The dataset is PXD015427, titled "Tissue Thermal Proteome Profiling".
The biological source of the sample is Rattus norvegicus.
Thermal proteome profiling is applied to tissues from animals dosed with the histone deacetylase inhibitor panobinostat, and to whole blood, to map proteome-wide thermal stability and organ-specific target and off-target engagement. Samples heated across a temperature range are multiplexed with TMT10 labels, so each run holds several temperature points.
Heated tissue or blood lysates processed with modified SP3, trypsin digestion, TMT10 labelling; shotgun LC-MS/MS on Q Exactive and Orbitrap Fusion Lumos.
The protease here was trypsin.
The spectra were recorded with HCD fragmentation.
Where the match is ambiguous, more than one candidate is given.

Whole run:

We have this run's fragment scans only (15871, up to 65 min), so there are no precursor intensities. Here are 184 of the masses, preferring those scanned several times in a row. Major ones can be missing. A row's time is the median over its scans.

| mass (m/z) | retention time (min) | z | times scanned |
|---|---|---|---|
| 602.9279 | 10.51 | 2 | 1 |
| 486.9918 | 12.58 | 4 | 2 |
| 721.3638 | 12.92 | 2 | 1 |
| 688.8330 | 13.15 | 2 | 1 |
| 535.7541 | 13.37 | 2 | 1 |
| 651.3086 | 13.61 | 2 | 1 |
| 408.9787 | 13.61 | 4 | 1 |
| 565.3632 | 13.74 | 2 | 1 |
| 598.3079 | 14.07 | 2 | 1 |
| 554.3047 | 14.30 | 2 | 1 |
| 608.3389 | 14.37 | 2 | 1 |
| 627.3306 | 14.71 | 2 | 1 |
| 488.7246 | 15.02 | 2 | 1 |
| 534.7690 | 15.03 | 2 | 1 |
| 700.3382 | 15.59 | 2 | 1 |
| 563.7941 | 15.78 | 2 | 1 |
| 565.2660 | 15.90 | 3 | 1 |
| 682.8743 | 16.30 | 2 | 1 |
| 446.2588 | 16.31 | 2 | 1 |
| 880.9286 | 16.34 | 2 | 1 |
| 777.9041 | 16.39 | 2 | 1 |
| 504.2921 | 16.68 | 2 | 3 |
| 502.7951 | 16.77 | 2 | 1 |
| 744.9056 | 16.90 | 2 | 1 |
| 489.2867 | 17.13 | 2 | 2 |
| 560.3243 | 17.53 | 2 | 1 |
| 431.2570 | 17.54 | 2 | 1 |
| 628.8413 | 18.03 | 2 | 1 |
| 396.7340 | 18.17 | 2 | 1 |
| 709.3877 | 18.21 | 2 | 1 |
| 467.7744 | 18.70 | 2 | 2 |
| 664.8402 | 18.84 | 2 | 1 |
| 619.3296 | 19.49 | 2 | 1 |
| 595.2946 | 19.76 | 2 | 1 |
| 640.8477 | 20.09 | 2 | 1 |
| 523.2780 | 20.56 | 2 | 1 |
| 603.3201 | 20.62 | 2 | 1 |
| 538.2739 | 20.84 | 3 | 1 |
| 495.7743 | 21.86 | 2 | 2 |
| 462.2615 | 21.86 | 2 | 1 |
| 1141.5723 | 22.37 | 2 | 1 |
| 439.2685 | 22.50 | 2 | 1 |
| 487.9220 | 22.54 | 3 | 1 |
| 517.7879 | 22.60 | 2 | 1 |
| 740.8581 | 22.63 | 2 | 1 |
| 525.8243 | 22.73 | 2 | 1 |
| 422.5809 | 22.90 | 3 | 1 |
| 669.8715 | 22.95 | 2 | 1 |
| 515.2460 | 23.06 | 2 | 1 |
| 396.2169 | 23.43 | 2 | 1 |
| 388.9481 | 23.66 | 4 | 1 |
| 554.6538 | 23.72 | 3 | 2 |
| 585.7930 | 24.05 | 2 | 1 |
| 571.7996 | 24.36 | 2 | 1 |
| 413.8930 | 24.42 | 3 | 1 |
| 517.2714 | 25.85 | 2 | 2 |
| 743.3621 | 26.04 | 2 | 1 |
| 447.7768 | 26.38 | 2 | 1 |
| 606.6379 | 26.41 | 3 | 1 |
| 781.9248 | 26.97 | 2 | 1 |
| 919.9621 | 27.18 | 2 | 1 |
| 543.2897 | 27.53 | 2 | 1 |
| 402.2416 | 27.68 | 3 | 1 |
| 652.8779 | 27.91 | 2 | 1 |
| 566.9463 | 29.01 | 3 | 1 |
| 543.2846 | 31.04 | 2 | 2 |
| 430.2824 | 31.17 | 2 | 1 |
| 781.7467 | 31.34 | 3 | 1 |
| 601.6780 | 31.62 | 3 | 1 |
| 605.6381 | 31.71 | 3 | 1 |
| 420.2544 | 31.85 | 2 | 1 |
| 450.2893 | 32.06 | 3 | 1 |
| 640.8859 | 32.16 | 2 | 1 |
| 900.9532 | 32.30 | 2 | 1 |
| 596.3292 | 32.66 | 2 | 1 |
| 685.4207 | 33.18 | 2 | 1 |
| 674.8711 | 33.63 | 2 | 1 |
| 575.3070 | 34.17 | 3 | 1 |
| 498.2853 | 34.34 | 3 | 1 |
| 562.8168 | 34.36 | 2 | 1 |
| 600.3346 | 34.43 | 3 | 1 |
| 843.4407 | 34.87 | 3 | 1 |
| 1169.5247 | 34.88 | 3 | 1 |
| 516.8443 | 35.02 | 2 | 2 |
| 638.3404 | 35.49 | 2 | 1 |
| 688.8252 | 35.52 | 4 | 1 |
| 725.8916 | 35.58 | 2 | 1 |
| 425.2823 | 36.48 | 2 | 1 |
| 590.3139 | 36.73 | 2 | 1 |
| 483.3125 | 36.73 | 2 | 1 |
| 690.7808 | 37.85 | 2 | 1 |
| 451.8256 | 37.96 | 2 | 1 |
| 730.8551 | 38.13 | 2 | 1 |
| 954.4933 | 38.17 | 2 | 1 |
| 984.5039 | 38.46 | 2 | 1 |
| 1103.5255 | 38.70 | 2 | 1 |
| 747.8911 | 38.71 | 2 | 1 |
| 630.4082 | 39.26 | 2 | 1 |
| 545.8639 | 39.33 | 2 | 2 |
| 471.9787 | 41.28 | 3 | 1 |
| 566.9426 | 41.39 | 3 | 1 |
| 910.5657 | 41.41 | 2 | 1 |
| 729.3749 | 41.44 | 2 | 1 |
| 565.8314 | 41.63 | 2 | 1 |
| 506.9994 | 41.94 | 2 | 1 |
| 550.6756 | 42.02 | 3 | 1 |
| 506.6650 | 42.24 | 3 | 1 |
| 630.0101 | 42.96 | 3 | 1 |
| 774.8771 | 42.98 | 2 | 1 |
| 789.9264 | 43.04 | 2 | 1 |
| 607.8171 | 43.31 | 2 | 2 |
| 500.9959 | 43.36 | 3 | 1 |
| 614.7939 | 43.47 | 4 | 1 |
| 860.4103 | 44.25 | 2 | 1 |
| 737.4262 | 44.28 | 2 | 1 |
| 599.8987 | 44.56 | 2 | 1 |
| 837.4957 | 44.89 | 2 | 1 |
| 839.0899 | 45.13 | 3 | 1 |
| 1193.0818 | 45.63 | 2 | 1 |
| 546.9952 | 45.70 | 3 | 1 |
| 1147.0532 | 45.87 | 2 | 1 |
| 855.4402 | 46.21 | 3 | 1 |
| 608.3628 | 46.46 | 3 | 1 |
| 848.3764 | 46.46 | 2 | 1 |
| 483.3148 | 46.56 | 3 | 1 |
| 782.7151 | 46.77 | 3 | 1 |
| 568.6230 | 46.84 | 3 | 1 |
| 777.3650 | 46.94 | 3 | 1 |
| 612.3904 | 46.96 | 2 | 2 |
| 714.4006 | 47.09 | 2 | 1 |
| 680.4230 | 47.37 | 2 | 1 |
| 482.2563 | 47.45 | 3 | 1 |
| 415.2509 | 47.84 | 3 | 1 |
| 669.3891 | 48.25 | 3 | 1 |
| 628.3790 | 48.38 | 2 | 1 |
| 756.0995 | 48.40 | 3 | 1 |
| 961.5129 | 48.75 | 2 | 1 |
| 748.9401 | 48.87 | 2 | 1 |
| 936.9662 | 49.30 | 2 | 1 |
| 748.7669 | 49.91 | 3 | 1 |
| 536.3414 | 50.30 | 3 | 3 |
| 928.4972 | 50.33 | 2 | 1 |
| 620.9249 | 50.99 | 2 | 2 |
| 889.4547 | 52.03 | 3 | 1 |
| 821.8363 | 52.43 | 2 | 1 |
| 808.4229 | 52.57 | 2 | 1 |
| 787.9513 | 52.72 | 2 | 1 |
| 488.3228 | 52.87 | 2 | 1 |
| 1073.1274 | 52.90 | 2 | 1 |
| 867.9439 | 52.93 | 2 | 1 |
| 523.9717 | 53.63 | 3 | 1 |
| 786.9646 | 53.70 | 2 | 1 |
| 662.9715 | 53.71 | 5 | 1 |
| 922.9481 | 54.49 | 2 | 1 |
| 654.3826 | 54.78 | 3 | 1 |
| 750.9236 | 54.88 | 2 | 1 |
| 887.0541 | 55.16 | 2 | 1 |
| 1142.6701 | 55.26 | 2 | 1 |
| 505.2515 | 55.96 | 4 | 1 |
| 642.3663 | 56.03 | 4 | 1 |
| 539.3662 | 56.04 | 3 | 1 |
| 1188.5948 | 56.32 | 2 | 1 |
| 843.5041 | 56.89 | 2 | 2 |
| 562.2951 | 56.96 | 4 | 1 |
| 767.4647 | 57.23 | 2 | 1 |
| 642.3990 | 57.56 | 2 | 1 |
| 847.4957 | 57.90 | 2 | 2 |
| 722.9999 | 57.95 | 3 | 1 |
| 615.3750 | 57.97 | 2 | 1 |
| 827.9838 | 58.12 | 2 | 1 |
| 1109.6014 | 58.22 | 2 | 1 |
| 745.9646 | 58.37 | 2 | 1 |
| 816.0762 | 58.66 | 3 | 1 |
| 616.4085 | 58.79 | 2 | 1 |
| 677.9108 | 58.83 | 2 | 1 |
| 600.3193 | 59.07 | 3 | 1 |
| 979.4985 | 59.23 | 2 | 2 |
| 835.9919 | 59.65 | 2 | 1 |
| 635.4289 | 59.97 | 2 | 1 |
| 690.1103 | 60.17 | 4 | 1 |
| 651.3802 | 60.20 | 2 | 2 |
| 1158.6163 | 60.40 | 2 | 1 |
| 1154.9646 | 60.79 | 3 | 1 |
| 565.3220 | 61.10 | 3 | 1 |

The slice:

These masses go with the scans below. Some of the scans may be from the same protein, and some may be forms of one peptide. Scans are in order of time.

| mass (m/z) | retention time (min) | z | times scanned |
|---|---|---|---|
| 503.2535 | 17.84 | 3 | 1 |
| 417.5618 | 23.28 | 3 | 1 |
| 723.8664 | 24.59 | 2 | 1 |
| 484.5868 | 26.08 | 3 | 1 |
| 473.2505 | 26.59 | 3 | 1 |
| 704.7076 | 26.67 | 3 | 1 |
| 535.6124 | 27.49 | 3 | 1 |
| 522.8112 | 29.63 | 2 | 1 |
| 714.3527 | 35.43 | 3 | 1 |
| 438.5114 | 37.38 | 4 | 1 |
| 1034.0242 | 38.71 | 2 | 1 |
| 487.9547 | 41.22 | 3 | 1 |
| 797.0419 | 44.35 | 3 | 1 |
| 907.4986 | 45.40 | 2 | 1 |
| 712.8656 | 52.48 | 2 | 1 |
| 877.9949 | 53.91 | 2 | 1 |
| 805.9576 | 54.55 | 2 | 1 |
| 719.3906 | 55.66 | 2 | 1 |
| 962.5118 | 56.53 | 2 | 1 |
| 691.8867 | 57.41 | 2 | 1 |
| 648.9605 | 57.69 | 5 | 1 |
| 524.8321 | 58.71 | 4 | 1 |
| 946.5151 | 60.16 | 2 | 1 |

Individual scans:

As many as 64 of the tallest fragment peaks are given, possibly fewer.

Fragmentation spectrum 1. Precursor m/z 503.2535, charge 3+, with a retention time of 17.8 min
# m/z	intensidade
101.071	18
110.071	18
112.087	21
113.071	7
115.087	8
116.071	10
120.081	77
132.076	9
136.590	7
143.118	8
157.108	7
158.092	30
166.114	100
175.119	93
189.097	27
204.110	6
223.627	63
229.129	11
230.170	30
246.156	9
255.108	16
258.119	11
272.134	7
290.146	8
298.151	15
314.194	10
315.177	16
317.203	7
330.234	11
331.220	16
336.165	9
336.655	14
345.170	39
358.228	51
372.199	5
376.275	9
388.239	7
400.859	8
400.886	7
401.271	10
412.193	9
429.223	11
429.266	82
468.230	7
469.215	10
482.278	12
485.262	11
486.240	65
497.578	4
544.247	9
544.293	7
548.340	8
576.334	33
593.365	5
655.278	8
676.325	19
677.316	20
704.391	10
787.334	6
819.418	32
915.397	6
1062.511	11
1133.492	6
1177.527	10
Fragment assignments:
- 175.119: y1 +R
- 331.220: y2 +R
- 166.114: y2++
- 223.627: y3++ +D
- 345.170: y5++ +QD
- 358.228: b1 +[TMT6plex]-Q
- 429.266: b2 +A
- 576.334: b3 +F
- 704.391: b4 +Q
- 819.418: b5 +D
- 1062.511: b7 +QD
- 1177.527: b8 +D
- 157.108: y1-H2O
- 158.092: y1-NH3
- 314.194: y2-NH3
- 429.223: y3-NH3
- 544.247: y4-NH3
- 272.134: y4-H2O++
- 336.165: y5-H2O++
- 336.655: y5-NH3++
- 787.334: y6-NH3
- 915.397: y7-NH3
- 1133.492: y9-NH3
- 330.234: a1
- 401.271: a2
- 548.340: a3
- 497.578: precursor-NH3+++
- 101.071: imm. Q
- 112.087: imm. R-NH3
- 120.081: imm. F
- 230.170: whole tag
Sequence: [TMT6plex]-QAFQDQDDRR
Conf.: near certain

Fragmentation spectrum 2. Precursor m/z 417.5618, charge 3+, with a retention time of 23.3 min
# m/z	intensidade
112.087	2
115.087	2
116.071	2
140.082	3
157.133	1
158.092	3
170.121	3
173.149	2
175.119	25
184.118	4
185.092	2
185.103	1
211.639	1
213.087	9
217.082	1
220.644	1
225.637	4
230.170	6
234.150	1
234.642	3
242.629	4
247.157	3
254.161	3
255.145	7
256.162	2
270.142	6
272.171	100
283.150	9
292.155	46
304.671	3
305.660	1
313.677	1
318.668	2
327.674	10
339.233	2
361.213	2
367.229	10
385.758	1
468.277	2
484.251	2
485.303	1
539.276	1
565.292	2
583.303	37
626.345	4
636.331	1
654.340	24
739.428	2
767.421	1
Fragment assignments:
- 175.119: y1 +R
- 272.171: y2 +P
- 484.251: y4 +PD
- 242.629: y4++
- 367.229: b1 +[TMT6plex]-H
- 184.118: b1++
- 468.277: b2 +T
- 234.642: b2++
- 583.303: b3 +D
- 292.155: b3++
- 654.340: b4 +A
- 327.674: b4++
- 767.421: b5 +I
- 158.092: y1-NH3
- 254.161: y2-H2O
- 255.145: y2-NH3
- 225.637: b2-H2O++
- 565.292: b3-H2O
- 283.150: b3-H2O++
- 636.331: b4-H2O
- 318.668: b4-H2O++
- 339.233: a1
- 626.345: a4
- 739.428: a5
- 185.092: int(PD-CO)
- 213.087: int(PD)
- 217.082: int(TD)
- 112.087: imm. R-NH3
- 230.170: whole tag
Sequence: [TMT6plex]-HTDAIPDPR
Conf.: near certain

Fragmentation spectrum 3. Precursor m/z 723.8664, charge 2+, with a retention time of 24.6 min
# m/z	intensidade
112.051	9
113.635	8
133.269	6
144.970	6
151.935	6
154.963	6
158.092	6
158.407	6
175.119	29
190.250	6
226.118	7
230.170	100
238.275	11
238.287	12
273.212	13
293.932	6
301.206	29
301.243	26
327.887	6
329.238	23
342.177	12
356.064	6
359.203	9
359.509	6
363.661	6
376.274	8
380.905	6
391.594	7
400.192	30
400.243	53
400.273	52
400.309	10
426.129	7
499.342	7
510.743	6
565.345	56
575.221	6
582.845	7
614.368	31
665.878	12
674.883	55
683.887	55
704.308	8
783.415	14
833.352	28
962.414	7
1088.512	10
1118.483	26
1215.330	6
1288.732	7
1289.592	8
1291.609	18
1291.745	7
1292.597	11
Fragment assignments:
- 175.119: y1 +R
- 359.203: y3 +PS
- 704.308: y6 +GC[Carbamidomethyl]Q
- 833.352: y7 +E
- 1118.483: y10 +AVN[Deamidated]
- 329.238: b1 +[TMT6plex]-V
- 400.273: b2 +A
- 499.342: b3 +V
- 614.368: b4 +N[Deamidated]
- 1088.512: b8
- 158.092: y1-NH3
- 342.177: y3-NH3
- 783.415: b6-NH3
- 301.243: a1
- 230.170: whole tag
Sequence: [TMT6plex]-VAVN[Deamidated]EGC[Carbamidomethyl]QPSR
Conf.: near certain

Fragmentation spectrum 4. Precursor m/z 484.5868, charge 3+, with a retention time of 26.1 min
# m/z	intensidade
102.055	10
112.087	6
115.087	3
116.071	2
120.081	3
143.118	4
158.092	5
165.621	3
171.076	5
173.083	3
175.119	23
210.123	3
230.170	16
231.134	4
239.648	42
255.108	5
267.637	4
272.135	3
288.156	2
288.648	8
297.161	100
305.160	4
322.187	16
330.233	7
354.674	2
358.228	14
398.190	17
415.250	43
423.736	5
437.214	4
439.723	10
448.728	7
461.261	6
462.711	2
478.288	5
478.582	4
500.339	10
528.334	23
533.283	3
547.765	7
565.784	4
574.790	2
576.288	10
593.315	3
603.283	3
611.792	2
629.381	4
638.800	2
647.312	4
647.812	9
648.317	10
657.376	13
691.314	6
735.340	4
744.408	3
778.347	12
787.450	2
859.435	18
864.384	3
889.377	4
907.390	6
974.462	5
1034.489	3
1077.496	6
Fragment assignments:
- 175.119: y1 +R
- 322.187: y2 +F
- 478.288: y3 +R
- 239.648: y3++
- 593.315: y4 +D
- 297.161: y4++
- 354.674: y5++ +D
- 398.190: y6++ +S
- 462.711: y7++ +E
- 547.765: y9++ +GL
- 358.228: b1 +[TMT6plex]-Q
- 415.250: b2 +G
- 528.334: b3 +L
- 657.376: b4 +E
- 744.408: b5 +S
- 859.435: b6 +D
- 974.462: b7 +D
- 565.784: b8++ +R
- 158.092: y1-NH3
- 305.160: y2-NH3
- 461.261: y3-NH3
- 231.134: y3-NH3++
- 576.288: y4-NH3
- 288.156: y4-H2O++
- 288.648: y4-NH3++
- 691.314: y5-NH3
- 778.347: y6-NH3
- 907.390: y7-NH3
- 1077.496: y9-NH3
- 330.233: a1
- 500.339: a3
- 629.381: a4
- 478.582: precursor-H2O+++
- 272.135: int(DR)
- 102.055: imm. E
- 112.087: imm. R-NH3
- 120.081: imm. F
- 230.170: whole tag
Sequence: [TMT6plex]-QGLESDDRFR
Conf.: near certain

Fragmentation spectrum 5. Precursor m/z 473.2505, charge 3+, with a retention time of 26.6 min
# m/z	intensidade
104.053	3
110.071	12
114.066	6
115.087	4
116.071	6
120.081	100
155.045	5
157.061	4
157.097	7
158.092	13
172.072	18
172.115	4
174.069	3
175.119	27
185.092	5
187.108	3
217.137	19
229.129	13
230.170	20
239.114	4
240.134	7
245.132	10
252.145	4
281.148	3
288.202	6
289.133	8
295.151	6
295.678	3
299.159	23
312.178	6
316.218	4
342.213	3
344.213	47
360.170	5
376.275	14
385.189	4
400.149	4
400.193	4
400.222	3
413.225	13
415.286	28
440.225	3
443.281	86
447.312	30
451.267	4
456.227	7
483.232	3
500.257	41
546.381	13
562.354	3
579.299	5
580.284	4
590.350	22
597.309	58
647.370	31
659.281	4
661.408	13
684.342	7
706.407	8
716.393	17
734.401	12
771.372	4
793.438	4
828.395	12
Fragment assignments:
- 175.119: y1 +R
- 312.178: y2 +H
- 413.225: y3 +T
- 500.257: y4 +S
- 597.309: y5 +P
- 299.159: y5++
- 684.342: y6 +S
- 771.372: y7 +S
- 828.395: y8 +G
- 344.213: b1 +[TMT6plex]-N
- 443.281: b2 +V
- 590.350: b3 +F
- 647.370: b4 +G
- 734.401: b5 +S
- 158.092: y1-NH3
- 295.151: y2-NH3
- 483.232: y4-NH3
- 579.299: y5-H2O
- 580.284: y5-NH3
- 716.393: b5-H2O
- 316.218: a1
- 415.286: a2
- 562.354: a3
- 706.407: a5
- 157.097: int(SP-CO)
- 185.092: int(SP)
- 239.114: int(TH)
- 110.071: imm. H
- 120.081: imm. F
- 230.170: whole tag
Sequence: [TMT6plex]-NVFGSSPSTHR
Conf.: near certain

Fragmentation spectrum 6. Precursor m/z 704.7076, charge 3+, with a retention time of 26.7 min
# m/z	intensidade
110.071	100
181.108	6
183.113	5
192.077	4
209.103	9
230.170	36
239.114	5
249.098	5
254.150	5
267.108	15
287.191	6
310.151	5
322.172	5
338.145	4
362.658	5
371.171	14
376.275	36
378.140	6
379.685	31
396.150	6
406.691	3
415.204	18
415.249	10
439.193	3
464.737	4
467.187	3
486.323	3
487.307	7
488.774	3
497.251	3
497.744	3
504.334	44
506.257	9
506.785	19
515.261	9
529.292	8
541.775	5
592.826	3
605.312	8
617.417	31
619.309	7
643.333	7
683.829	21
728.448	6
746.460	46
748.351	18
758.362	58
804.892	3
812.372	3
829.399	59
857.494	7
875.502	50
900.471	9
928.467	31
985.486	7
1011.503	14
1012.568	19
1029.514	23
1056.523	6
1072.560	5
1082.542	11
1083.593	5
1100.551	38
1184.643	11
Fragment assignments:
- 376.275: y1 +K[TMT6plex]
- 504.334: y2 +Q
- 617.417: y3 +I
- 746.460: y4 +E
- 875.502: y5 +E
- 1012.568: y6 +H
- 506.785: y6++
- 1083.593: y7 +A
- 1184.643: y8 +T
- 592.826: y8++
- 287.191: b1 +[TMT6plex]-G
- 415.249: b2 +Q
- 529.292: b3 +N
- 643.333: b4 +N
- 758.362: b5 +D
- 829.399: b6 +A
- 928.467: b7 +V
- 1029.514: b8 +T
- 1100.551: b9 +A
- 619.309: b10++ +H
- 683.829: b11++ +E
- 748.351: b12++ +E
- 804.892: b13++ +I
- 486.323: y2-H2O
- 487.307: y2-NH3
- 728.448: y4-H2O
- 857.494: y5-H2O
- 812.372: b6-NH3
- 1011.503: b8-H2O
- 1082.542: b9-H2O
- 900.471: a7
- 1072.560: a9
- 181.108: int(AH-CO)
- 209.103: int(AH)
- 239.114: int(HE-CO)
- 249.098: int(HE-H2O)
- 267.108: int(HE)
- 310.151: int(TAH)
- 338.145: int(AHE)
- 378.140: int(HEE-H2O)
- 396.150: int(HEE)
- 439.193: int(TAHE)
- 467.187: int(AHEE)
- 110.071: imm. H
- 230.170: whole tag
Sequence: [TMT6plex]-GQNNDAVTAHEEIQK[TMT6plex]
Conf.: near certain

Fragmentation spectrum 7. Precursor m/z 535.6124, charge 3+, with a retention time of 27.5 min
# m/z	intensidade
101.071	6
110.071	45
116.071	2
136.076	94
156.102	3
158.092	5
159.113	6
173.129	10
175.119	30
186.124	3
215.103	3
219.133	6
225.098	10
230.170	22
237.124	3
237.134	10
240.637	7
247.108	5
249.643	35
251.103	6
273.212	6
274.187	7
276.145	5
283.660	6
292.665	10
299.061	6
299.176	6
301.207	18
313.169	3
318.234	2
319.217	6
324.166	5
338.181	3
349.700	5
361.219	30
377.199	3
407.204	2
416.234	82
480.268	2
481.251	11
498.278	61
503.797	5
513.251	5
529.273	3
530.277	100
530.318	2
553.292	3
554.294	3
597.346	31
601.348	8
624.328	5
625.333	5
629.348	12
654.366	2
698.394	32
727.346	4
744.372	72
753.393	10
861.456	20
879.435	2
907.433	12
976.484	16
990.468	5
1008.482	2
Fragment assignments:
- 175.119: y1 +R
- 274.187: y2 +V
- 361.219: y3 +S
- 498.278: y4 +H
- 249.643: y4++
- 597.346: y5 +V
- 299.176: y5++
- 698.394: y6 +T
- 349.700: y6++
- 861.456: y7 +Y
- 976.484: y8 +D
- 301.207: b1 +[TMT6plex]-A
- 416.234: b2 +N[Deamidated]
- 530.277: b3 +N
- 629.348: b4 +V
- 744.372: b5 +D
- 907.433: b6 +Y
- 1008.482: b7 +T
- 158.092: y1-NH3
- 480.268: y4-H2O
- 481.251: y4-NH3
- 240.637: y4-H2O++
- 529.273: y9-H2O++
- 513.251: b3-NH3
- 727.346: b5-NH3
- 990.468: b7-H2O
- 273.212: a1
- 601.348: a4
- 879.435: a6
- 215.103: int(VD)
- 225.098: int(HS)
- 237.134: int(VH)
- 324.166: int(VHS)
- 338.181: int(TVH)
- 110.071: imm. H
- 136.076: imm. Y
- 230.170: whole tag
Sequence: [TMT6plex]-AN[Deamidated]NVDYTVHSVR
Conf.: near certain

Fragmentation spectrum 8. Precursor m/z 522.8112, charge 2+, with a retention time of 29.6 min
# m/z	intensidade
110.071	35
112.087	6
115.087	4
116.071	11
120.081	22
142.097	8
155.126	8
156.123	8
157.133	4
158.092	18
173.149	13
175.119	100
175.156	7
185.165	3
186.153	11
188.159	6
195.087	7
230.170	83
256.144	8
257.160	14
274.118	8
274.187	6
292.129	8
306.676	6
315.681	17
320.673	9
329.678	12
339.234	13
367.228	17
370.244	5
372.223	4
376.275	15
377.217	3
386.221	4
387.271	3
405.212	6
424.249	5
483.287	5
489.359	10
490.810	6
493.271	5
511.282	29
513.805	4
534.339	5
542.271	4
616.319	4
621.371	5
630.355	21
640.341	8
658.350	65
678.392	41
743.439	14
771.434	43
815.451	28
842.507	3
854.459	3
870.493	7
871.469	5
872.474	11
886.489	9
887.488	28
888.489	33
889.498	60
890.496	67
Fragment assignments:
- 175.119: y1 +R
- 274.187: y2 +V
- 387.271: y3 +L
- 534.339: y4 +F
- 621.371: y5 +S
- 678.392: y6 +G
- 367.228: b1 +[TMT6plex]-H
- 424.249: b2 +G
- 511.282: b3 +S
- 658.350: b4 +F
- 329.678: b4++
- 771.434: b5 +L
- 386.221: b5++
- 158.092: y1-NH3
- 257.160: y2-NH3
- 370.244: y3-NH3
- 493.271: b3-H2O
- 640.341: b4-H2O
- 320.673: b4-H2O++
- 377.217: b5-H2O++
- 339.234: a1
- 483.287: a3
- 630.355: a4
- 743.439: a5
- 513.805: precursor-H2O++
- 274.118: int(GSF-H2O)
- 292.129: int(GSF)
- 405.212: int(GSFL)
- 110.071: imm. H
- 112.087: imm. R-NH3
- 120.081: imm. F
- 230.170: whole tag
Sequence: [TMT6plex]-HGSFLVR
Conf.: near certain

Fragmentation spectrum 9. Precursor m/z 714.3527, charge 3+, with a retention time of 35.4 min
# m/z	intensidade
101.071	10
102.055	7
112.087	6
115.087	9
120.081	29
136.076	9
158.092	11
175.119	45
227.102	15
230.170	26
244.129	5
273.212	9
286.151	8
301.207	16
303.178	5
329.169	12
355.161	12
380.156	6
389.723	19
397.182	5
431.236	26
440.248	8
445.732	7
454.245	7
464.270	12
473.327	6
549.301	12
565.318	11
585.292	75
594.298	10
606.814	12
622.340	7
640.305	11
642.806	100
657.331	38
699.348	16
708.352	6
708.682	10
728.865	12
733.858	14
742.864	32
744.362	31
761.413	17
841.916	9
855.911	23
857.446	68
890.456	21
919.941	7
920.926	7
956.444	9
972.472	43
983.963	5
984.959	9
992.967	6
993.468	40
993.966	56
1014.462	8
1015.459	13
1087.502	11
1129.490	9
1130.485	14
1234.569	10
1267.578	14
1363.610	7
Fragment assignments:
- 175.119: y1 +R
- 303.178: y2 +Q
- 431.236: y3 +Q
- 657.331: y5 +PE
- 329.169: y5++
- 744.362: y6 +S
- 857.446: y7 +L
- 972.472: y8 +D
- 1087.502: y9 +D
- 1234.569: y10 +F
- 1363.610: y11 +E
- 920.926: y15++
- 301.207: b1 +[TMT6plex]-A
- 464.270: b2 +Y
- 565.318: b3 +T
- 622.340: b4 +G
- 389.723: b5++ +R
- 454.245: b6++ +E
- 585.292: b8++ +FD
- 642.806: b9++ +D
- 699.348: b10++ +L
- 742.864: b11++ +S
- 855.911: b13++ +PE
- 919.941: b14++ +Q
- 983.963: b15++ +Q
- 158.092: y1-NH3
- 286.151: y2-NH3
- 640.305: y5-NH3
- 761.413: b5-NH3
- 890.456: b6-NH3
- 445.732: b6-NH3++
- 1267.578: b9-NH3
- 733.858: b11-H2O++
- 273.212: a1
- 708.352: precursor-H2O+++
- 708.682: precursor-NH3+++
- 227.102: int(PE)
- 355.161: int(PEQ)
- 101.071: imm. Q
- 102.055: imm. E
- 112.087: imm. R-NH3
- 120.081: imm. F
- 136.076: imm. Y
- 230.170: whole tag
Sequence: [TMT6plex]-AYTGREFDDLSPEQQR
Conf.: near certain

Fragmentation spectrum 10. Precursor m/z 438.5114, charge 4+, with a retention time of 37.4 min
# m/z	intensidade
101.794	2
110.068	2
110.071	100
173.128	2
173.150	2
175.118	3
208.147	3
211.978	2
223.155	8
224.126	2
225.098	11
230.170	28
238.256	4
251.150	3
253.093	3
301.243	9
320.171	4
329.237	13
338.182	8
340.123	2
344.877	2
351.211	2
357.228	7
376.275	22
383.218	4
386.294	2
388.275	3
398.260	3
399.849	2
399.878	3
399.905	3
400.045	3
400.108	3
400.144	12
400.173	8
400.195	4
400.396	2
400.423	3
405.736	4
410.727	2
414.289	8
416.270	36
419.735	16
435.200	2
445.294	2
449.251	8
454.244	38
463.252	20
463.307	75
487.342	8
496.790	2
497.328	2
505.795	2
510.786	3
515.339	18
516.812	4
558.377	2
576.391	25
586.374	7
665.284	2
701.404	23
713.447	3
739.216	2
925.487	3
Fragment assignments:
- 376.275: y1 +K[TMT6plex]
- 463.307: y2 +S
- 576.391: y3 +L
- 713.447: y4 +H
- 357.228: y4++
- 329.237: b1 +[TMT6plex]-V
- 416.270: b2 +S
- 515.339: b3 +V
- 586.374: b4 +A
- 701.404: b5 +D
- 419.735: b6++ +H
- 925.487: b7 +S
- 463.252: b7++
- 445.294: y2-H2O
- 223.155: y2-H2O++
- 558.377: y3-H2O
- 516.812: y7-H2O++
- 398.260: b2-H2O
- 497.328: b3-H2O
- 410.727: b6-H2O++
- 454.244: b7-H2O++
- 510.786: b8-H2O++
- 301.243: a1
- 388.275: a2
- 487.342: a3
- 225.098: int(HS)
- 251.150: int(LH)
- 253.093: int(DH)
- 320.171: int(HSL-H2O)
- 338.182: int(HSL)
- 340.123: int(DHS)
- 110.071: imm. H
- 230.170: whole tag
Sequence: [TMT6plex]-VSVADHSLHLSK[TMT6plex]
Conf.: near certain

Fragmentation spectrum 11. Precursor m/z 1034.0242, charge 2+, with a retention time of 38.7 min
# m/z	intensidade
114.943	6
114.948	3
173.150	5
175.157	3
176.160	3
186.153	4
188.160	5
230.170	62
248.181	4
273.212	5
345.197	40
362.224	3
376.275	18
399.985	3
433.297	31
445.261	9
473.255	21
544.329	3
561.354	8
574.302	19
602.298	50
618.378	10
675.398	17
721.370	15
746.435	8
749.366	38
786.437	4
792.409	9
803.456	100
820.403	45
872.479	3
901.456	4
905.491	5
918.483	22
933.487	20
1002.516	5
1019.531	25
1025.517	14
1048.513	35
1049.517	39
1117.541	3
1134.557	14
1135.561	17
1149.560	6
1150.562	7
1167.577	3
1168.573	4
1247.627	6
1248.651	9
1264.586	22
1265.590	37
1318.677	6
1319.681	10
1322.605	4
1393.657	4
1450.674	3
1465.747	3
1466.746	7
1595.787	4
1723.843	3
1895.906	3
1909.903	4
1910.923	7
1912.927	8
Fragment assignments:
- 376.275: y1 +K[TMT6plex]
- 433.297: y2 +G
- 561.354: y3 +Q
- 618.378: y4 +G
- 675.398: y5 +G
- 746.435: y6 +A
- 803.456: y7 +G
- 918.483: y8 +N[Deamidated]
- 1019.531: y9 +T
- 1134.557: y10 +D
- 1318.677: y12 +AI
- 1465.747: y13 +F
- 345.197: b1 +[TMT6plex]-D
- 473.255: b2 +Q
- 602.298: b3 +E
- 749.366: b4 +F
- 820.403: b5 +A
- 933.487: b6 +I
- 1048.513: b7 +D
- 1149.560: b8 +T
- 1264.586: b9 +N[Deamidated]
- 544.329: y3-NH3
- 786.437: y7-NH3
- 901.456: y8-NH3
- 1117.541: y10-NH3
- 445.261: a2
- 574.302: a3
- 721.370: a4
- 792.409: a5
- 905.491: a6
- 1025.517: precursor-NH3++
- 230.170: whole tag
- 1049.517: b7 13C
- 1135.561: y10 13C
- 1150.562: b8 13C
Sequence: [TMT6plex]-DQEFAIDTN[Deamidated]GAGGQGK[TMT6plex]
Conf.: near certain

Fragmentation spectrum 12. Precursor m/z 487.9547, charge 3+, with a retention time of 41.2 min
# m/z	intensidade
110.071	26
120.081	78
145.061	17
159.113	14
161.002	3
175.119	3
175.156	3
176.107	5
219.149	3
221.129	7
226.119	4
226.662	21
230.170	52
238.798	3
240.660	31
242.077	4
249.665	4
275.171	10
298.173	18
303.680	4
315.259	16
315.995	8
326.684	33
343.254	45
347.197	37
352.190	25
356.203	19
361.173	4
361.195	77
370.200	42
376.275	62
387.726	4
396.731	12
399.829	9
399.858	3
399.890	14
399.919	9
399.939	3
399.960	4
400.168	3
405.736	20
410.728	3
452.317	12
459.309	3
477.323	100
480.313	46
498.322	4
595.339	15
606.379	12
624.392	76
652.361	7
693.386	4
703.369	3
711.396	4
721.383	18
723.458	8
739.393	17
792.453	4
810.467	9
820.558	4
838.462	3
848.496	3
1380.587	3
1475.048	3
Fragment assignments:
- 376.275: y1 +K[TMT6plex]
- 477.323: y2 +T
- 624.392: y3 +F
- 723.458: y4 +V
- 343.254: b1 +[TMT6plex]-I
- 480.313: b2 +H
- 240.660: b2++
- 595.339: b3 +N[Deamidated]
- 298.173: b3++
- 652.361: b4 +G
- 326.684: b4++
- 739.393: b5 +S
- 370.200: b5++
- 838.462: b6 +V
- 459.309: y2-H2O
- 606.379: y3-H2O
- 721.383: b5-H2O
- 361.195: b5-H2O++
- 410.728: b6-H2O++
- 315.259: a1
- 452.317: a2
- 711.396: a5
- 810.467: a6
- 145.061: int(GS)
- 110.071: imm. H
- 120.081: imm. F
- 230.170: whole tag
Sequence: [TMT6plex]-IHN[Deamidated]GSVFTK[TMT6plex]
Conf.: near certain

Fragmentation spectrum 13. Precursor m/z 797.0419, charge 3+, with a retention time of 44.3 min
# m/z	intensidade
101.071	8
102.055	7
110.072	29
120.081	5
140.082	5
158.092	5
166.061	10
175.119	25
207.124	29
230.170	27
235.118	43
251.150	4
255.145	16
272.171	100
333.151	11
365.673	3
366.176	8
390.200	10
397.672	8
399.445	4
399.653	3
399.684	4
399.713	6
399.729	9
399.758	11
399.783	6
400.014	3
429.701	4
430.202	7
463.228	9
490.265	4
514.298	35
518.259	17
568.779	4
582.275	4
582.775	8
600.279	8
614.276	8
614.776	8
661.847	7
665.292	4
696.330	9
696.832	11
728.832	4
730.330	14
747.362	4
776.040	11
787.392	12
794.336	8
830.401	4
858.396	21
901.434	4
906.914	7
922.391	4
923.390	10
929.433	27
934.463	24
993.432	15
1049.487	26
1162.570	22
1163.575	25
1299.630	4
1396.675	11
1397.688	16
Fragment assignments:
- 175.119: y1 +R
- 272.171: y2 +P
- 514.298: y4 +LE
- 787.392: y7 +GTD
- 934.463: y8 +F
- 1049.487: y9 +D
- 1162.570: y10 +L
- 1299.630: y11 +H
- 1396.675: y12 +P
- 390.200: b1 +[TMT6plex]-C[Carbamidomethyl]
- 518.259: b2 +Q
- 665.292: b3 +M[Oxidation]
- 794.336: b4 +E
- 922.391: b5 +Q
- 993.432: b6 +A
- 614.276: b8++ +PH
- 158.092: y1-NH3
- 255.145: y2-NH3
- 858.396: b5-CH4SO
- 929.433: b6-CH4SO
- 490.265: a2
- 207.124: int(PH-CO)
- 235.118: int(PH)
- 251.150: int(HL)
- 366.176: int(HLD)
- 463.228: int(PHLD)
- 101.071: imm. Q
- 102.055: imm. E
- 110.072: imm. H
- 120.081: imm. F
- 230.170: whole tag
- 614.776: b8++ 13C
- 1163.575: y10 13C
- 1397.688: y12 13C
Sequence: [TMT6plex]-C[Carbamidomethyl]QM[Oxidation]EQAPHLDFGTDLEPR
Conf.: near certain

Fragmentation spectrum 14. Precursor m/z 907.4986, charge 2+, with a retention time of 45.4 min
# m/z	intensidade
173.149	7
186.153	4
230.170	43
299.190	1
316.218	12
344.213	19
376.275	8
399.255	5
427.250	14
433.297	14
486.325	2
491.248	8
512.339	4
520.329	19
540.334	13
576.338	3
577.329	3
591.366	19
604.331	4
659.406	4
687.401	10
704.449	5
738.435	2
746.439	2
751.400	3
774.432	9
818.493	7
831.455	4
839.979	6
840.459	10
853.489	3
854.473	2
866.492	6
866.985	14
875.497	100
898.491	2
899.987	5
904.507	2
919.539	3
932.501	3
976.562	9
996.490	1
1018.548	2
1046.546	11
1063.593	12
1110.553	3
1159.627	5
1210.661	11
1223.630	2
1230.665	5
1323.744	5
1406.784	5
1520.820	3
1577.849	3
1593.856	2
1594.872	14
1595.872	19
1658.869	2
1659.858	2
Fragment assignments:
- 376.275: y1 +K[TMT6plex]
- 433.297: y2 +G
- 520.329: y3 +S
- 591.366: y4 +A
- 704.449: y5 +I
- 818.493: y6 +N
- 919.539: y7 +T
- 976.562: y8 +G
- 1063.593: y9 +S
- 1210.661: y10 +F
- 1323.744: y11 +L
- 344.213: b1 +[TMT6plex]-N
- 491.248: b2 +M[Oxidation]
- 604.331: b3 +L
- 751.400: b4 +F
- 1110.553: b8
- 1223.630: b9 +I
- 1406.784: y12-CH4SO
- 427.250: b2-CH4SO
- 540.334: b3-CH4SO
- 687.401: b4-CH4SO
- 774.432: b5-CH4SO
- 831.455: b6-CH4SO
- 932.501: b7-CH4SO
- 1046.546: b8-CH4SO
- 1159.627: b9-CH4SO
- 1230.665: b10-CH4SO
- 316.218: a1
- 576.338: a3
- 875.497: precursor-CH4SO++
- 898.491: precursor-H2O++
- 230.170: whole tag
Sequence: [TMT6plex]-NM[Oxidation]LFSGTNIASGK[TMT6plex]
Conf.: near certain

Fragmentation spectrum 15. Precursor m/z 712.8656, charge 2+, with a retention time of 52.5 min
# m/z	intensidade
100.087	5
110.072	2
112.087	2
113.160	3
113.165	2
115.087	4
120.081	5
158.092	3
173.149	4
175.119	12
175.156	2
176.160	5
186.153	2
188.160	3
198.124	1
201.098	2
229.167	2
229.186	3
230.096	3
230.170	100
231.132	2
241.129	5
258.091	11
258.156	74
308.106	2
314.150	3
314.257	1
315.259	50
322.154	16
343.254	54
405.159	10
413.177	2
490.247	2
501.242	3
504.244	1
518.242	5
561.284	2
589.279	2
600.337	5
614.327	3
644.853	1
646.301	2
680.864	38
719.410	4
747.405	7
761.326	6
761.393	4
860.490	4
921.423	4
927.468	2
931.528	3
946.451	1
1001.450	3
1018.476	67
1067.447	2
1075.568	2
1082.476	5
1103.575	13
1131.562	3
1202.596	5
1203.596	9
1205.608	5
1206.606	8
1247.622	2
Fragment assignments:
- 175.119: y1 +R
- 322.154: y2 +M[Oxidation]
- 1082.476: y9
- 343.254: b1 +[TMT6plex]-I
- 600.337: b3 +PC[Carbamidomethyl]
- 747.405: b4 +F
- 860.490: b5 +L
- 931.528: b6 +A
- 1103.575: b8 +GD
- 158.092: y1-NH3
- 258.156: y2-CH4SO
- 501.242: y5-CH4SO
- 614.327: y6-CH4SO
- 761.393: y7-CH4SO
- 921.423: y8-CH4SO
- 1018.476: y9-CH4SO
- 315.259: a1
- 719.410: a4
- 680.864: precursor-CH4SO++
- 405.159: int(PC[Carbamidomethyl]F)
- 518.242: int(PC[Carbamidomethyl]FL)
- 589.279: int(PC[Carbamidomethyl]FLA)
- 646.301: int(PC[Carbamidomethyl]FLAG)
- 112.087: imm. R-NH3
- 120.081: imm. F
- 230.170: whole tag
Sequence: [TMT6plex]-IPC[Carbamidomethyl]FLAGDM[Oxidation]R
Conf.: near certain

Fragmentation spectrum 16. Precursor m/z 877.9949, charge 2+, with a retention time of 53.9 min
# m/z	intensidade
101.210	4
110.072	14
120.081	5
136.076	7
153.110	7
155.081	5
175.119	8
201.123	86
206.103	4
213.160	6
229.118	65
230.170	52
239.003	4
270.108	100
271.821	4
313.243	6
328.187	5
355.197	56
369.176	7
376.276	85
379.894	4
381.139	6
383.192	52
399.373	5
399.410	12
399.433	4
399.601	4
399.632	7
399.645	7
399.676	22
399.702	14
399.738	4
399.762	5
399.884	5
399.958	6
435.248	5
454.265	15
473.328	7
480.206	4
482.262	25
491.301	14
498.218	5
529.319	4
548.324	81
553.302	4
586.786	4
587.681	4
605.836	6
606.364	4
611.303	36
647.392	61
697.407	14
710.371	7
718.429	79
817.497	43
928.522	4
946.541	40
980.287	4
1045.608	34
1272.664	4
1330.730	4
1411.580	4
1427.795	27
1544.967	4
Fragment assignments:
- 376.276: y1 +K[TMT6plex]
- 491.301: y2 +D
- 548.324: y3 +G
- 647.392: y4 +V
- 718.429: y5 +A
- 817.497: y6 +V
- 946.541: y7 +E
- 1045.608: y8 +V
- 1330.730: y11 +GDI
- 1427.795: y12 +P
- 229.118: b2 +DI
- 328.187: b3 +V
- 482.262: b5 +PG
- 710.371: b7 +DI
- 928.522: y7-H2O
- 201.123: a2
- 454.265: a5
- 155.081: int(PG)
- 213.160: int(IV)
- 270.108: int(PGD)
- 369.176: int(VPGD)
- 383.192: int(PGDI)
- 611.303: int(PGDIVE)
- 230.170: whole tag
Sequence: DIVPGDIVEVAVGDK[TMT6plex]
Conf.: near certain

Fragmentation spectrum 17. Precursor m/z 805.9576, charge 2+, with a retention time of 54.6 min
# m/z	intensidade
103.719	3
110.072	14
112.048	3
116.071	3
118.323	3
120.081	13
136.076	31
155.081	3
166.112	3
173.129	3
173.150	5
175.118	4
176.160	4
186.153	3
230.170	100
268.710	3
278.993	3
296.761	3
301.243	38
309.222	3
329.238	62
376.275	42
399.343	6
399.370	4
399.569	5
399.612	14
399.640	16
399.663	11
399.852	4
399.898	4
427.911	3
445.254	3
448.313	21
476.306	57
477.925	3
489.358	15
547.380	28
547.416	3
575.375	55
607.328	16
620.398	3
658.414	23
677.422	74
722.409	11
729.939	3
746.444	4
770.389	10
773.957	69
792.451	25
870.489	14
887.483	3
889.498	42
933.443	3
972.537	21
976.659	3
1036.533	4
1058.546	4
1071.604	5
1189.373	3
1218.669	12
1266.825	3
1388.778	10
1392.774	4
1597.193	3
Fragment assignments:
- 376.275: y1 +K[TMT6plex]
- 489.358: y2 +L
- 620.398: y3 +M
- 677.422: y4 +G
- 792.451: y5 +N[Deamidated]
- 889.498: y6 +P
- 445.254: y6++
- 1036.533: y7 +M[Oxidation]
- 329.238: b1 +[TMT6plex]-V
- 476.306: b2 +F
- 575.375: b3 +V
- 722.409: b4 +M[Oxidation]
- 972.537: y7-CH4SO
- 1071.604: y8-CH4SO
- 1218.669: y9-CH4SO
- 658.414: b4-CH4SO
- 870.489: b6-CH4SO
- 1058.546: b8-CH4SO
- 301.243: a1
- 448.313: a2
- 547.380: a3
- 773.957: precursor-CH4SO++
- 120.081: imm. F
- 230.170: whole tag
Sequence: [TMT6plex]-VFVM[Oxidation]PN[Deamidated]GMLK[TMT6plex]
Conf.: near certain

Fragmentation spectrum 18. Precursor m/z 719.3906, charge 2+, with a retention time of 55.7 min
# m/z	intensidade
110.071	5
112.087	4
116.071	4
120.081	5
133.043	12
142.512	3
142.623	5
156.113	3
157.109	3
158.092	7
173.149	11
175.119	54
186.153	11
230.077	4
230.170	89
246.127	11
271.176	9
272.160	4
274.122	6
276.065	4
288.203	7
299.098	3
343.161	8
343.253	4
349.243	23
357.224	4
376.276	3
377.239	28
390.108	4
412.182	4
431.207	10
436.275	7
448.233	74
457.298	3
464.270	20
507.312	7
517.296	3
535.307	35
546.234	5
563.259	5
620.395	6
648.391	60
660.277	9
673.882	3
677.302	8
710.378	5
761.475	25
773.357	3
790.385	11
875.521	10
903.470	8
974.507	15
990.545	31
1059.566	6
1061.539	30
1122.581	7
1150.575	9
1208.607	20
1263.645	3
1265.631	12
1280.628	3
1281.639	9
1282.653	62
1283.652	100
Fragment assignments:
- 175.119: y1 +R
- 288.203: y2 +I
- 448.233: y3 +C[Carbamidomethyl]
- 563.259: y4 +D
- 677.302: y5 +N
- 790.385: y6 +L
- 903.470: y7 +L
- 974.507: y8 +A
- 1061.539: y9 +S
- 377.239: b1 +[TMT6plex]-F
- 464.270: b2 +S
- 535.307: b3 +A
- 648.391: b4 +L
- 761.475: b5 +L
- 875.521: b6 +N
- 990.545: b7 +D
- 1150.575: b8 +C[Carbamidomethyl]
- 157.109: y1-H2O
- 158.092: y1-NH3
- 271.176: y2-NH3
- 431.207: y3-NH3
- 546.234: y4-NH3
- 660.277: y5-NH3
- 773.357: y6-NH3
- 517.296: b3-H2O
- 349.243: a1
- 436.275: a2
- 507.312: a3
- 620.395: a4
- 1122.581: a8
- 710.378: precursor-H2O++
- 230.077: int(ND)
- 246.127: int(C[Carbamidomethyl]I-CO)
- 272.160: int(SAL)
- 274.122: int(C[Carbamidomethyl]I)
- 276.065: int(DC[Carbamidomethyl])
- 343.161: int(LND)
- 390.108: int(NDC[Carbamidomethyl])
- 112.087: imm. R-NH3
- 120.081: imm. F
- 133.043: imm. C(cam)
- 230.170: whole tag
Sequence: [TMT6plex]-FSALLNDC[Carbamidomethyl]IR
Conf.: near certain

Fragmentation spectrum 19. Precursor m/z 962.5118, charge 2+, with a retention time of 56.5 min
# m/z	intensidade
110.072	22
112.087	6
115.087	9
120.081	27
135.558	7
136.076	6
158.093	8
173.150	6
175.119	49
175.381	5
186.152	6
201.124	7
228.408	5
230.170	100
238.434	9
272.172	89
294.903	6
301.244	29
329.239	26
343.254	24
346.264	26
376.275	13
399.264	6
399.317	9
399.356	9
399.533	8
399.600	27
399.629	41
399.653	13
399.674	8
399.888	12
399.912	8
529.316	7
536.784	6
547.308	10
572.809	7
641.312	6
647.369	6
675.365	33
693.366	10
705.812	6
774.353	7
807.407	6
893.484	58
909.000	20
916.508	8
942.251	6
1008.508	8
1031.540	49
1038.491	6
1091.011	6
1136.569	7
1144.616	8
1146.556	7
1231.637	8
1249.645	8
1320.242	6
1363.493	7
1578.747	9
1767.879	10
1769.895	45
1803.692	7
Fragment assignments:
- 175.119: y1 +R
- 693.366: y6
- 893.484: y8 +LS
- 1008.508: y9 +D
- 1136.569: y10 +Q
- 1249.645: y11 +L
- 329.239: b1 +[TMT6plex]-V
- 547.308: b2 +W[Dioxidation]
- 675.365: b3 +Q
- 916.508: b5 +LQ
- 1031.540: b6 +D
- 1144.616: b7 +L
- 158.093: y1-NH3
- 1578.747: y13-NH3
- 301.244: a1
- 647.369: a3
- 112.087: imm. R-NH3
- 120.081: imm. F
- 230.170: whole tag
Sequence: [TMT6plex]-VW[Dioxidation]QLQDLSFQTAAR
Conf.: very likely

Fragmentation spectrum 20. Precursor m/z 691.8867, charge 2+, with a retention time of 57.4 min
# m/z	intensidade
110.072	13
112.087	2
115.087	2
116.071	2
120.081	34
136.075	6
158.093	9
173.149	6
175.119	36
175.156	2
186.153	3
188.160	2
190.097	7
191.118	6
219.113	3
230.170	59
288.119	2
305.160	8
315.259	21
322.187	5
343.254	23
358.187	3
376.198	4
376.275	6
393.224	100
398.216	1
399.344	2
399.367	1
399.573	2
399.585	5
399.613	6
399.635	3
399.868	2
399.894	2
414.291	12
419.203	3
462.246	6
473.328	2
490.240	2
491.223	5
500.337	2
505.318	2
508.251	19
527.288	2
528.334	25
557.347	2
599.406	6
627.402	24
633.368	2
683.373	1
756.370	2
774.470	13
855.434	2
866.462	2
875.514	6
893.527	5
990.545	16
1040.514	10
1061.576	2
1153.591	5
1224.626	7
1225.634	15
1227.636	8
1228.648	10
Fragment assignments:
- 175.119: y1 +R
- 322.187: y2 +F
- 393.224: y3 +A
- 508.251: y4 +N[Deamidated]
- 756.370: y6 +FT
- 855.434: y7 +V
- 1040.514: y9 +AN
- 343.254: b1 +[TMT6plex]-I
- 414.291: b2 +A
- 528.334: b3 +N
- 627.402: b4 +V
- 774.470: b5 +F
- 875.514: b6 +T
- 990.545: b7 +N[Deamidated]
- 1061.576: b8 +A
- 158.093: y1-NH3
- 305.160: y2-NH3
- 376.198: y3-NH3
- 490.240: y4-H2O
- 491.223: y4-NH3
- 315.259: a1
- 500.337: a3
- 599.406: a4
- 683.373: precursor-NH3++
- 191.118: int(AF-CO)
- 219.113: int(AF)
- 288.119: int(TN[Deamidated]A)
- 112.087: imm. R-NH3
- 120.081: imm. F
- 230.170: whole tag
Sequence: [TMT6plex]-IANVFTN[Deamidated]AFR
Conf.: near certain

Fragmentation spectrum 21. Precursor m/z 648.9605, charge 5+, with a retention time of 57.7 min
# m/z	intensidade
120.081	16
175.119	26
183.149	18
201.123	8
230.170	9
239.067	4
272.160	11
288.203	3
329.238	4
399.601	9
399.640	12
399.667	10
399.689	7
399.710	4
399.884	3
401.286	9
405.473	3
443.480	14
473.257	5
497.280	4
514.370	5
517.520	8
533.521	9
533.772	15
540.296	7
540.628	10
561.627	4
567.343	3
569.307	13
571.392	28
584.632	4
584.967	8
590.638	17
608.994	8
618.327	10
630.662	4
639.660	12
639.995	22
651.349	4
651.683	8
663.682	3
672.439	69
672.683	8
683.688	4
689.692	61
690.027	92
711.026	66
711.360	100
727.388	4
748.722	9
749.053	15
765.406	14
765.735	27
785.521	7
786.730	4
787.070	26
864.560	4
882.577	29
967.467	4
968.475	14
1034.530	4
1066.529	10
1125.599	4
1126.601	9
Fragment assignments:
- 175.119: y1 +R
- 288.203: y2 +L
- 401.286: y3 +I
- 514.370: y4 +I
- 571.392: y5 +G
- 672.439: y6 +T
- 785.521: y7 +L
- 882.577: y8 +P
- 651.683: y17+++
- 561.627: b10+++
- 590.638: b11+++ +S
- 639.660: b12+++ +F
- 672.683: b13+++ +V
- 711.026: b14+++ +D
- 748.722: b15+++ +I
- 786.730: b16+++ +N
- 864.560: y8-H2O
- 272.160: int(LTG)
- 120.081: imm. F
- 230.170: whole tag
- 639.995: b12+++ 13C
- 711.360: b14+++ 13C
- 749.053: b15+++ 13C
- 787.070: b16+++ 13C
Sequence: [TMT6plex]-GM[Oxidation]RPNK[TMT6plex]EEHESFVDINPLTGIILR picked at isotope +1
Conf.: likely
Other candidates: [TMT6plex]-GMRP[Oxidation]NK[TMT6plex]EEHESFVDINPLTGIILR picked at isotope +1 (long shot); [TMT6plex]-GMRPNK[TMT6plex]EEH[Oxidation]ESFVDINPLTGIILR picked at isotope +1 (long shot); [TMT6plex]-GM[Oxidation]RPN[Deamidated]K[TMT6plex]EEHESFVDINPLTGIILR (long shot)

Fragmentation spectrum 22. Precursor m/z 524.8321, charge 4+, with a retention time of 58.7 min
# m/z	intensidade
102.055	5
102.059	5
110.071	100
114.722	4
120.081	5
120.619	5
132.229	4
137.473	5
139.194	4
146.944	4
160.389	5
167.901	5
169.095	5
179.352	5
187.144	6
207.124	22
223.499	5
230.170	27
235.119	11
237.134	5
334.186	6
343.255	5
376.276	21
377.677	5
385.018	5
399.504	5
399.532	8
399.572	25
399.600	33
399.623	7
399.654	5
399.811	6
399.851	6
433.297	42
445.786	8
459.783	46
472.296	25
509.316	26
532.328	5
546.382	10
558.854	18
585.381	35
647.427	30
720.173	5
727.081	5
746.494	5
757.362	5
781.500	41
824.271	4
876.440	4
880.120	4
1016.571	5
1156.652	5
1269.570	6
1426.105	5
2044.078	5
Fragment assignments:
- 376.276: y1 +K[TMT6plex]
- 433.297: y2 +G
- 546.382: y3 +I
- 647.427: y4 +T
- 746.494: y5 +V
- 343.255: b1 +[TMT6plex]-I
- 472.296: b2 +E
- 585.381: b3 +I
- 781.500: b5 +PV
- 459.783: b6++ +H
- 509.316: b7++ +V
- 558.854: b8++ +V
- 207.124: int(PH-CO)
- 235.119: int(PH)
- 237.134: int(VH)
- 334.186: int(PVH)
- 102.055: imm. E
- 110.071: imm. H
- 230.170: whole tag
Sequence: [TMT6plex]-IEIPVHVVPHVTIGK[TMT6plex]
Conf.: near certain

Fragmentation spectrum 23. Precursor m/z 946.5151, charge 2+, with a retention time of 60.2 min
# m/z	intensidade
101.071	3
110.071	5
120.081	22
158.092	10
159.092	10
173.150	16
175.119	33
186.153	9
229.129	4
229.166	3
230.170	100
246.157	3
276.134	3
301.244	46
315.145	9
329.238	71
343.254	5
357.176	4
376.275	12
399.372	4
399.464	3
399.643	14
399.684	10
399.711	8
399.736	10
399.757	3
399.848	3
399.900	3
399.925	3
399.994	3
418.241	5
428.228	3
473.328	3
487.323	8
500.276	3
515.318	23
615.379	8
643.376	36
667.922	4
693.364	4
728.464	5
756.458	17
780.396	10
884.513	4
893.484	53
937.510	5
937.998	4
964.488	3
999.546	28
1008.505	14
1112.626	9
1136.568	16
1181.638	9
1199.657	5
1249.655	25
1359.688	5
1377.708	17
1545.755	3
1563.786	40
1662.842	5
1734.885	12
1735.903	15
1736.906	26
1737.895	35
Against scan 19, this peptide measures about 31.99 Da lighter. The peaks in common include that scan's b1, y1, y6, y8, y9, y10 and y11. Moved by the same mass: scan 19's b2 to 515.318, b3 to 643.376, b5 to 884.513, b6 to 999.546, b7 to 1112.626.
Fragment assignments:
- 175.119: y1 +R
- 246.157: y2 +A
- 418.241: y4 +TA
- 693.364: y6 +FQ
- 780.396: y7 +S
- 893.484: y8 +L
- 1008.505: y9 +D
- 1136.568: y10 +Q
- 1249.655: y11 +L
- 1377.708: y12 +Q
- 1563.786: y13 +W
- 329.238: b1 +[TMT6plex]-V
- 515.318: b2 +W
- 643.376: b3 +Q
- 756.458: b4 +L
- 884.513: b5 +Q
- 999.546: b6 +D
- 1112.626: b7 +L
- 1199.657: b8 +S
- 158.092: y1-NH3
- 229.129: y2-NH3
- 1359.688: y12-H2O
- 1181.638: b8-H2O
- 301.244: a1
- 487.323: a2
- 615.379: a3
- 728.464: a4
- 937.510: precursor-H2O++
- 937.998: precursor-NH3++
- 276.134: int(FQ)
- 315.145: int(WQ)
- 357.176: int(LQD)
- 428.228: int(WQL)
- 101.071: imm. Q
- 120.081: imm. F
- 159.092: imm. W
- 230.170: whole tag
Sequence: [TMT6plex]-VWQLQDLSFQTAAR
Conf.: near certain

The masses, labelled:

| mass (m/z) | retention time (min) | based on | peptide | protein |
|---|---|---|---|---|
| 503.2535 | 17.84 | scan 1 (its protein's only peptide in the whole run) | [TMT6plex]-QAFQDQDDRR | Gfod1 (rests on one peptide) |
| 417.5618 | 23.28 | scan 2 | [TMT6plex]-HTDAIPDPR | Atp2a3 |
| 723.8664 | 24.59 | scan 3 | [TMT6plex]-VAVN[Deamidated]EGC[Carbamidomethyl]QPSR | Flnb |
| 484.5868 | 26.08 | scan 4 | [TMT6plex]-QGLESDDRFR | Prdx4 |
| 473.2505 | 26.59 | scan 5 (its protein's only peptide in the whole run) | [TMT6plex]-NVFGSSPSTHR | Rab44 (rests on one peptide) |
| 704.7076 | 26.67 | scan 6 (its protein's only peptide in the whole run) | [TMT6plex]-GQNNDAVTAHEEIQK[TMT6plex] | Zfyve16 (rests on one peptide) |
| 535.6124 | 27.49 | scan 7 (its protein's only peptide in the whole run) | [TMT6plex]-AN[Deamidated]NVDYTVHSVR | Tpp2 (rests on one peptide) |
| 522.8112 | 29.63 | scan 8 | [TMT6plex]-HGSFLVR | Ptpn11 |
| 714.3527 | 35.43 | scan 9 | [TMT6plex]-AYTGREFDDLSPEQQR | Atp2a3 |
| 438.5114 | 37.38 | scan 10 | [TMT6plex]-VSVADHSLHLSK[TMT6plex] | Prdx4 |
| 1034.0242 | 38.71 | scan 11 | [TMT6plex]-DQEFAIDTN[Deamidated]GAGGQGK[TMT6plex] | Flnb |
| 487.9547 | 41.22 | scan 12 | [TMT6plex]-IHN[Deamidated]GSVFTK[TMT6plex] | Brcc3 |
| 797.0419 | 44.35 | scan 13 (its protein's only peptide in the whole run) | [TMT6plex]-C[Carbamidomethyl]QM[Oxidation]EQAPHLDFGTDLEPR | Dipk1a (rests on one peptide) |
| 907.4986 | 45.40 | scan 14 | [TMT6plex]-NM[Oxidation]LFSGTNIASGK[TMT6plex] | Atp2a3 |
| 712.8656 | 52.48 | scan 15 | [TMT6plex]-IPC[Carbamidomethyl]FLAGDM[Oxidation]R | Mpo |
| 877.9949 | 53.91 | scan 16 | DIVPGDIVEVAVGDK[TMT6plex] | Atp2a3 (or a close relative) |
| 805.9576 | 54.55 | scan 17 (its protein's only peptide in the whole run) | [TMT6plex]-VFVM[Oxidation]PN[Deamidated]GMLK[TMT6plex] | Amine oxidase (Q7TP38) (rests on one peptide) |
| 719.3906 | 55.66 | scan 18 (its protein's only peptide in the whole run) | [TMT6plex]-FSALLNDC[Carbamidomethyl]IR | Niban1 (rests on one peptide) |
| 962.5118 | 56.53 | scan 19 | [TMT6plex]-VW[Dioxidation]QLQDLSFQTAAR | Uggt1 |
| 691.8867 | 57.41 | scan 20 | [TMT6plex]-IANVFTN[Deamidated]AFR | Mpo |
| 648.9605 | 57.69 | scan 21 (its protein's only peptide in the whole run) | [TMT6plex]-GM[Oxidation]RPNK[TMT6plex]EEHESFVDINPLTGIILR picked at isotope +1 (modification uncertain) | Scarb2 (rests on one peptide) |
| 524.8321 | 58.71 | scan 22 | [TMT6plex]-IEIPVHVVPHVTIGK[TMT6plex] | Brcc3 |
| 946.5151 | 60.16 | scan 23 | [TMT6plex]-VWQLQDLSFQTAAR | Uggt1 |

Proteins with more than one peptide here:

- Scans 2, 9, 14 and 16: 4 peptides of Sarcoplasmic/endoplasmic reticulum calcium ATPase 3 (Atp2a3, P18596). These scans cover residues 144-158, 190-198, 206-218 and 652-667 of its 999 residues. 1 of the peptides could also come from a close relative.
- Scans 3 and 11: 2 peptides of Filamin B (Flnb, A0A0G2JXT8). These scans cover residues 961-976 and 1320-1330 of its 2602 residues.
- Scans 4 and 10: 2 peptides of Peroxiredoxin-4 (Prdx4, Q9Z0V5). These scans cover residues 38-47 and 69-80 of its 273 residues.
- Scans 12 and 22: 2 peptides of Lys-63-specific deubiquitinase BRCC36 (Brcc3, B2RYM5). These scans cover residues 187-201 and 237-245 of its 291 residues.
- Scans 15 and 20: 2 peptides of Myeloperoxidase (Mpo, A0A0G2K1A2). These scans cover residues 371-380 and 465-474 of its 719 residues.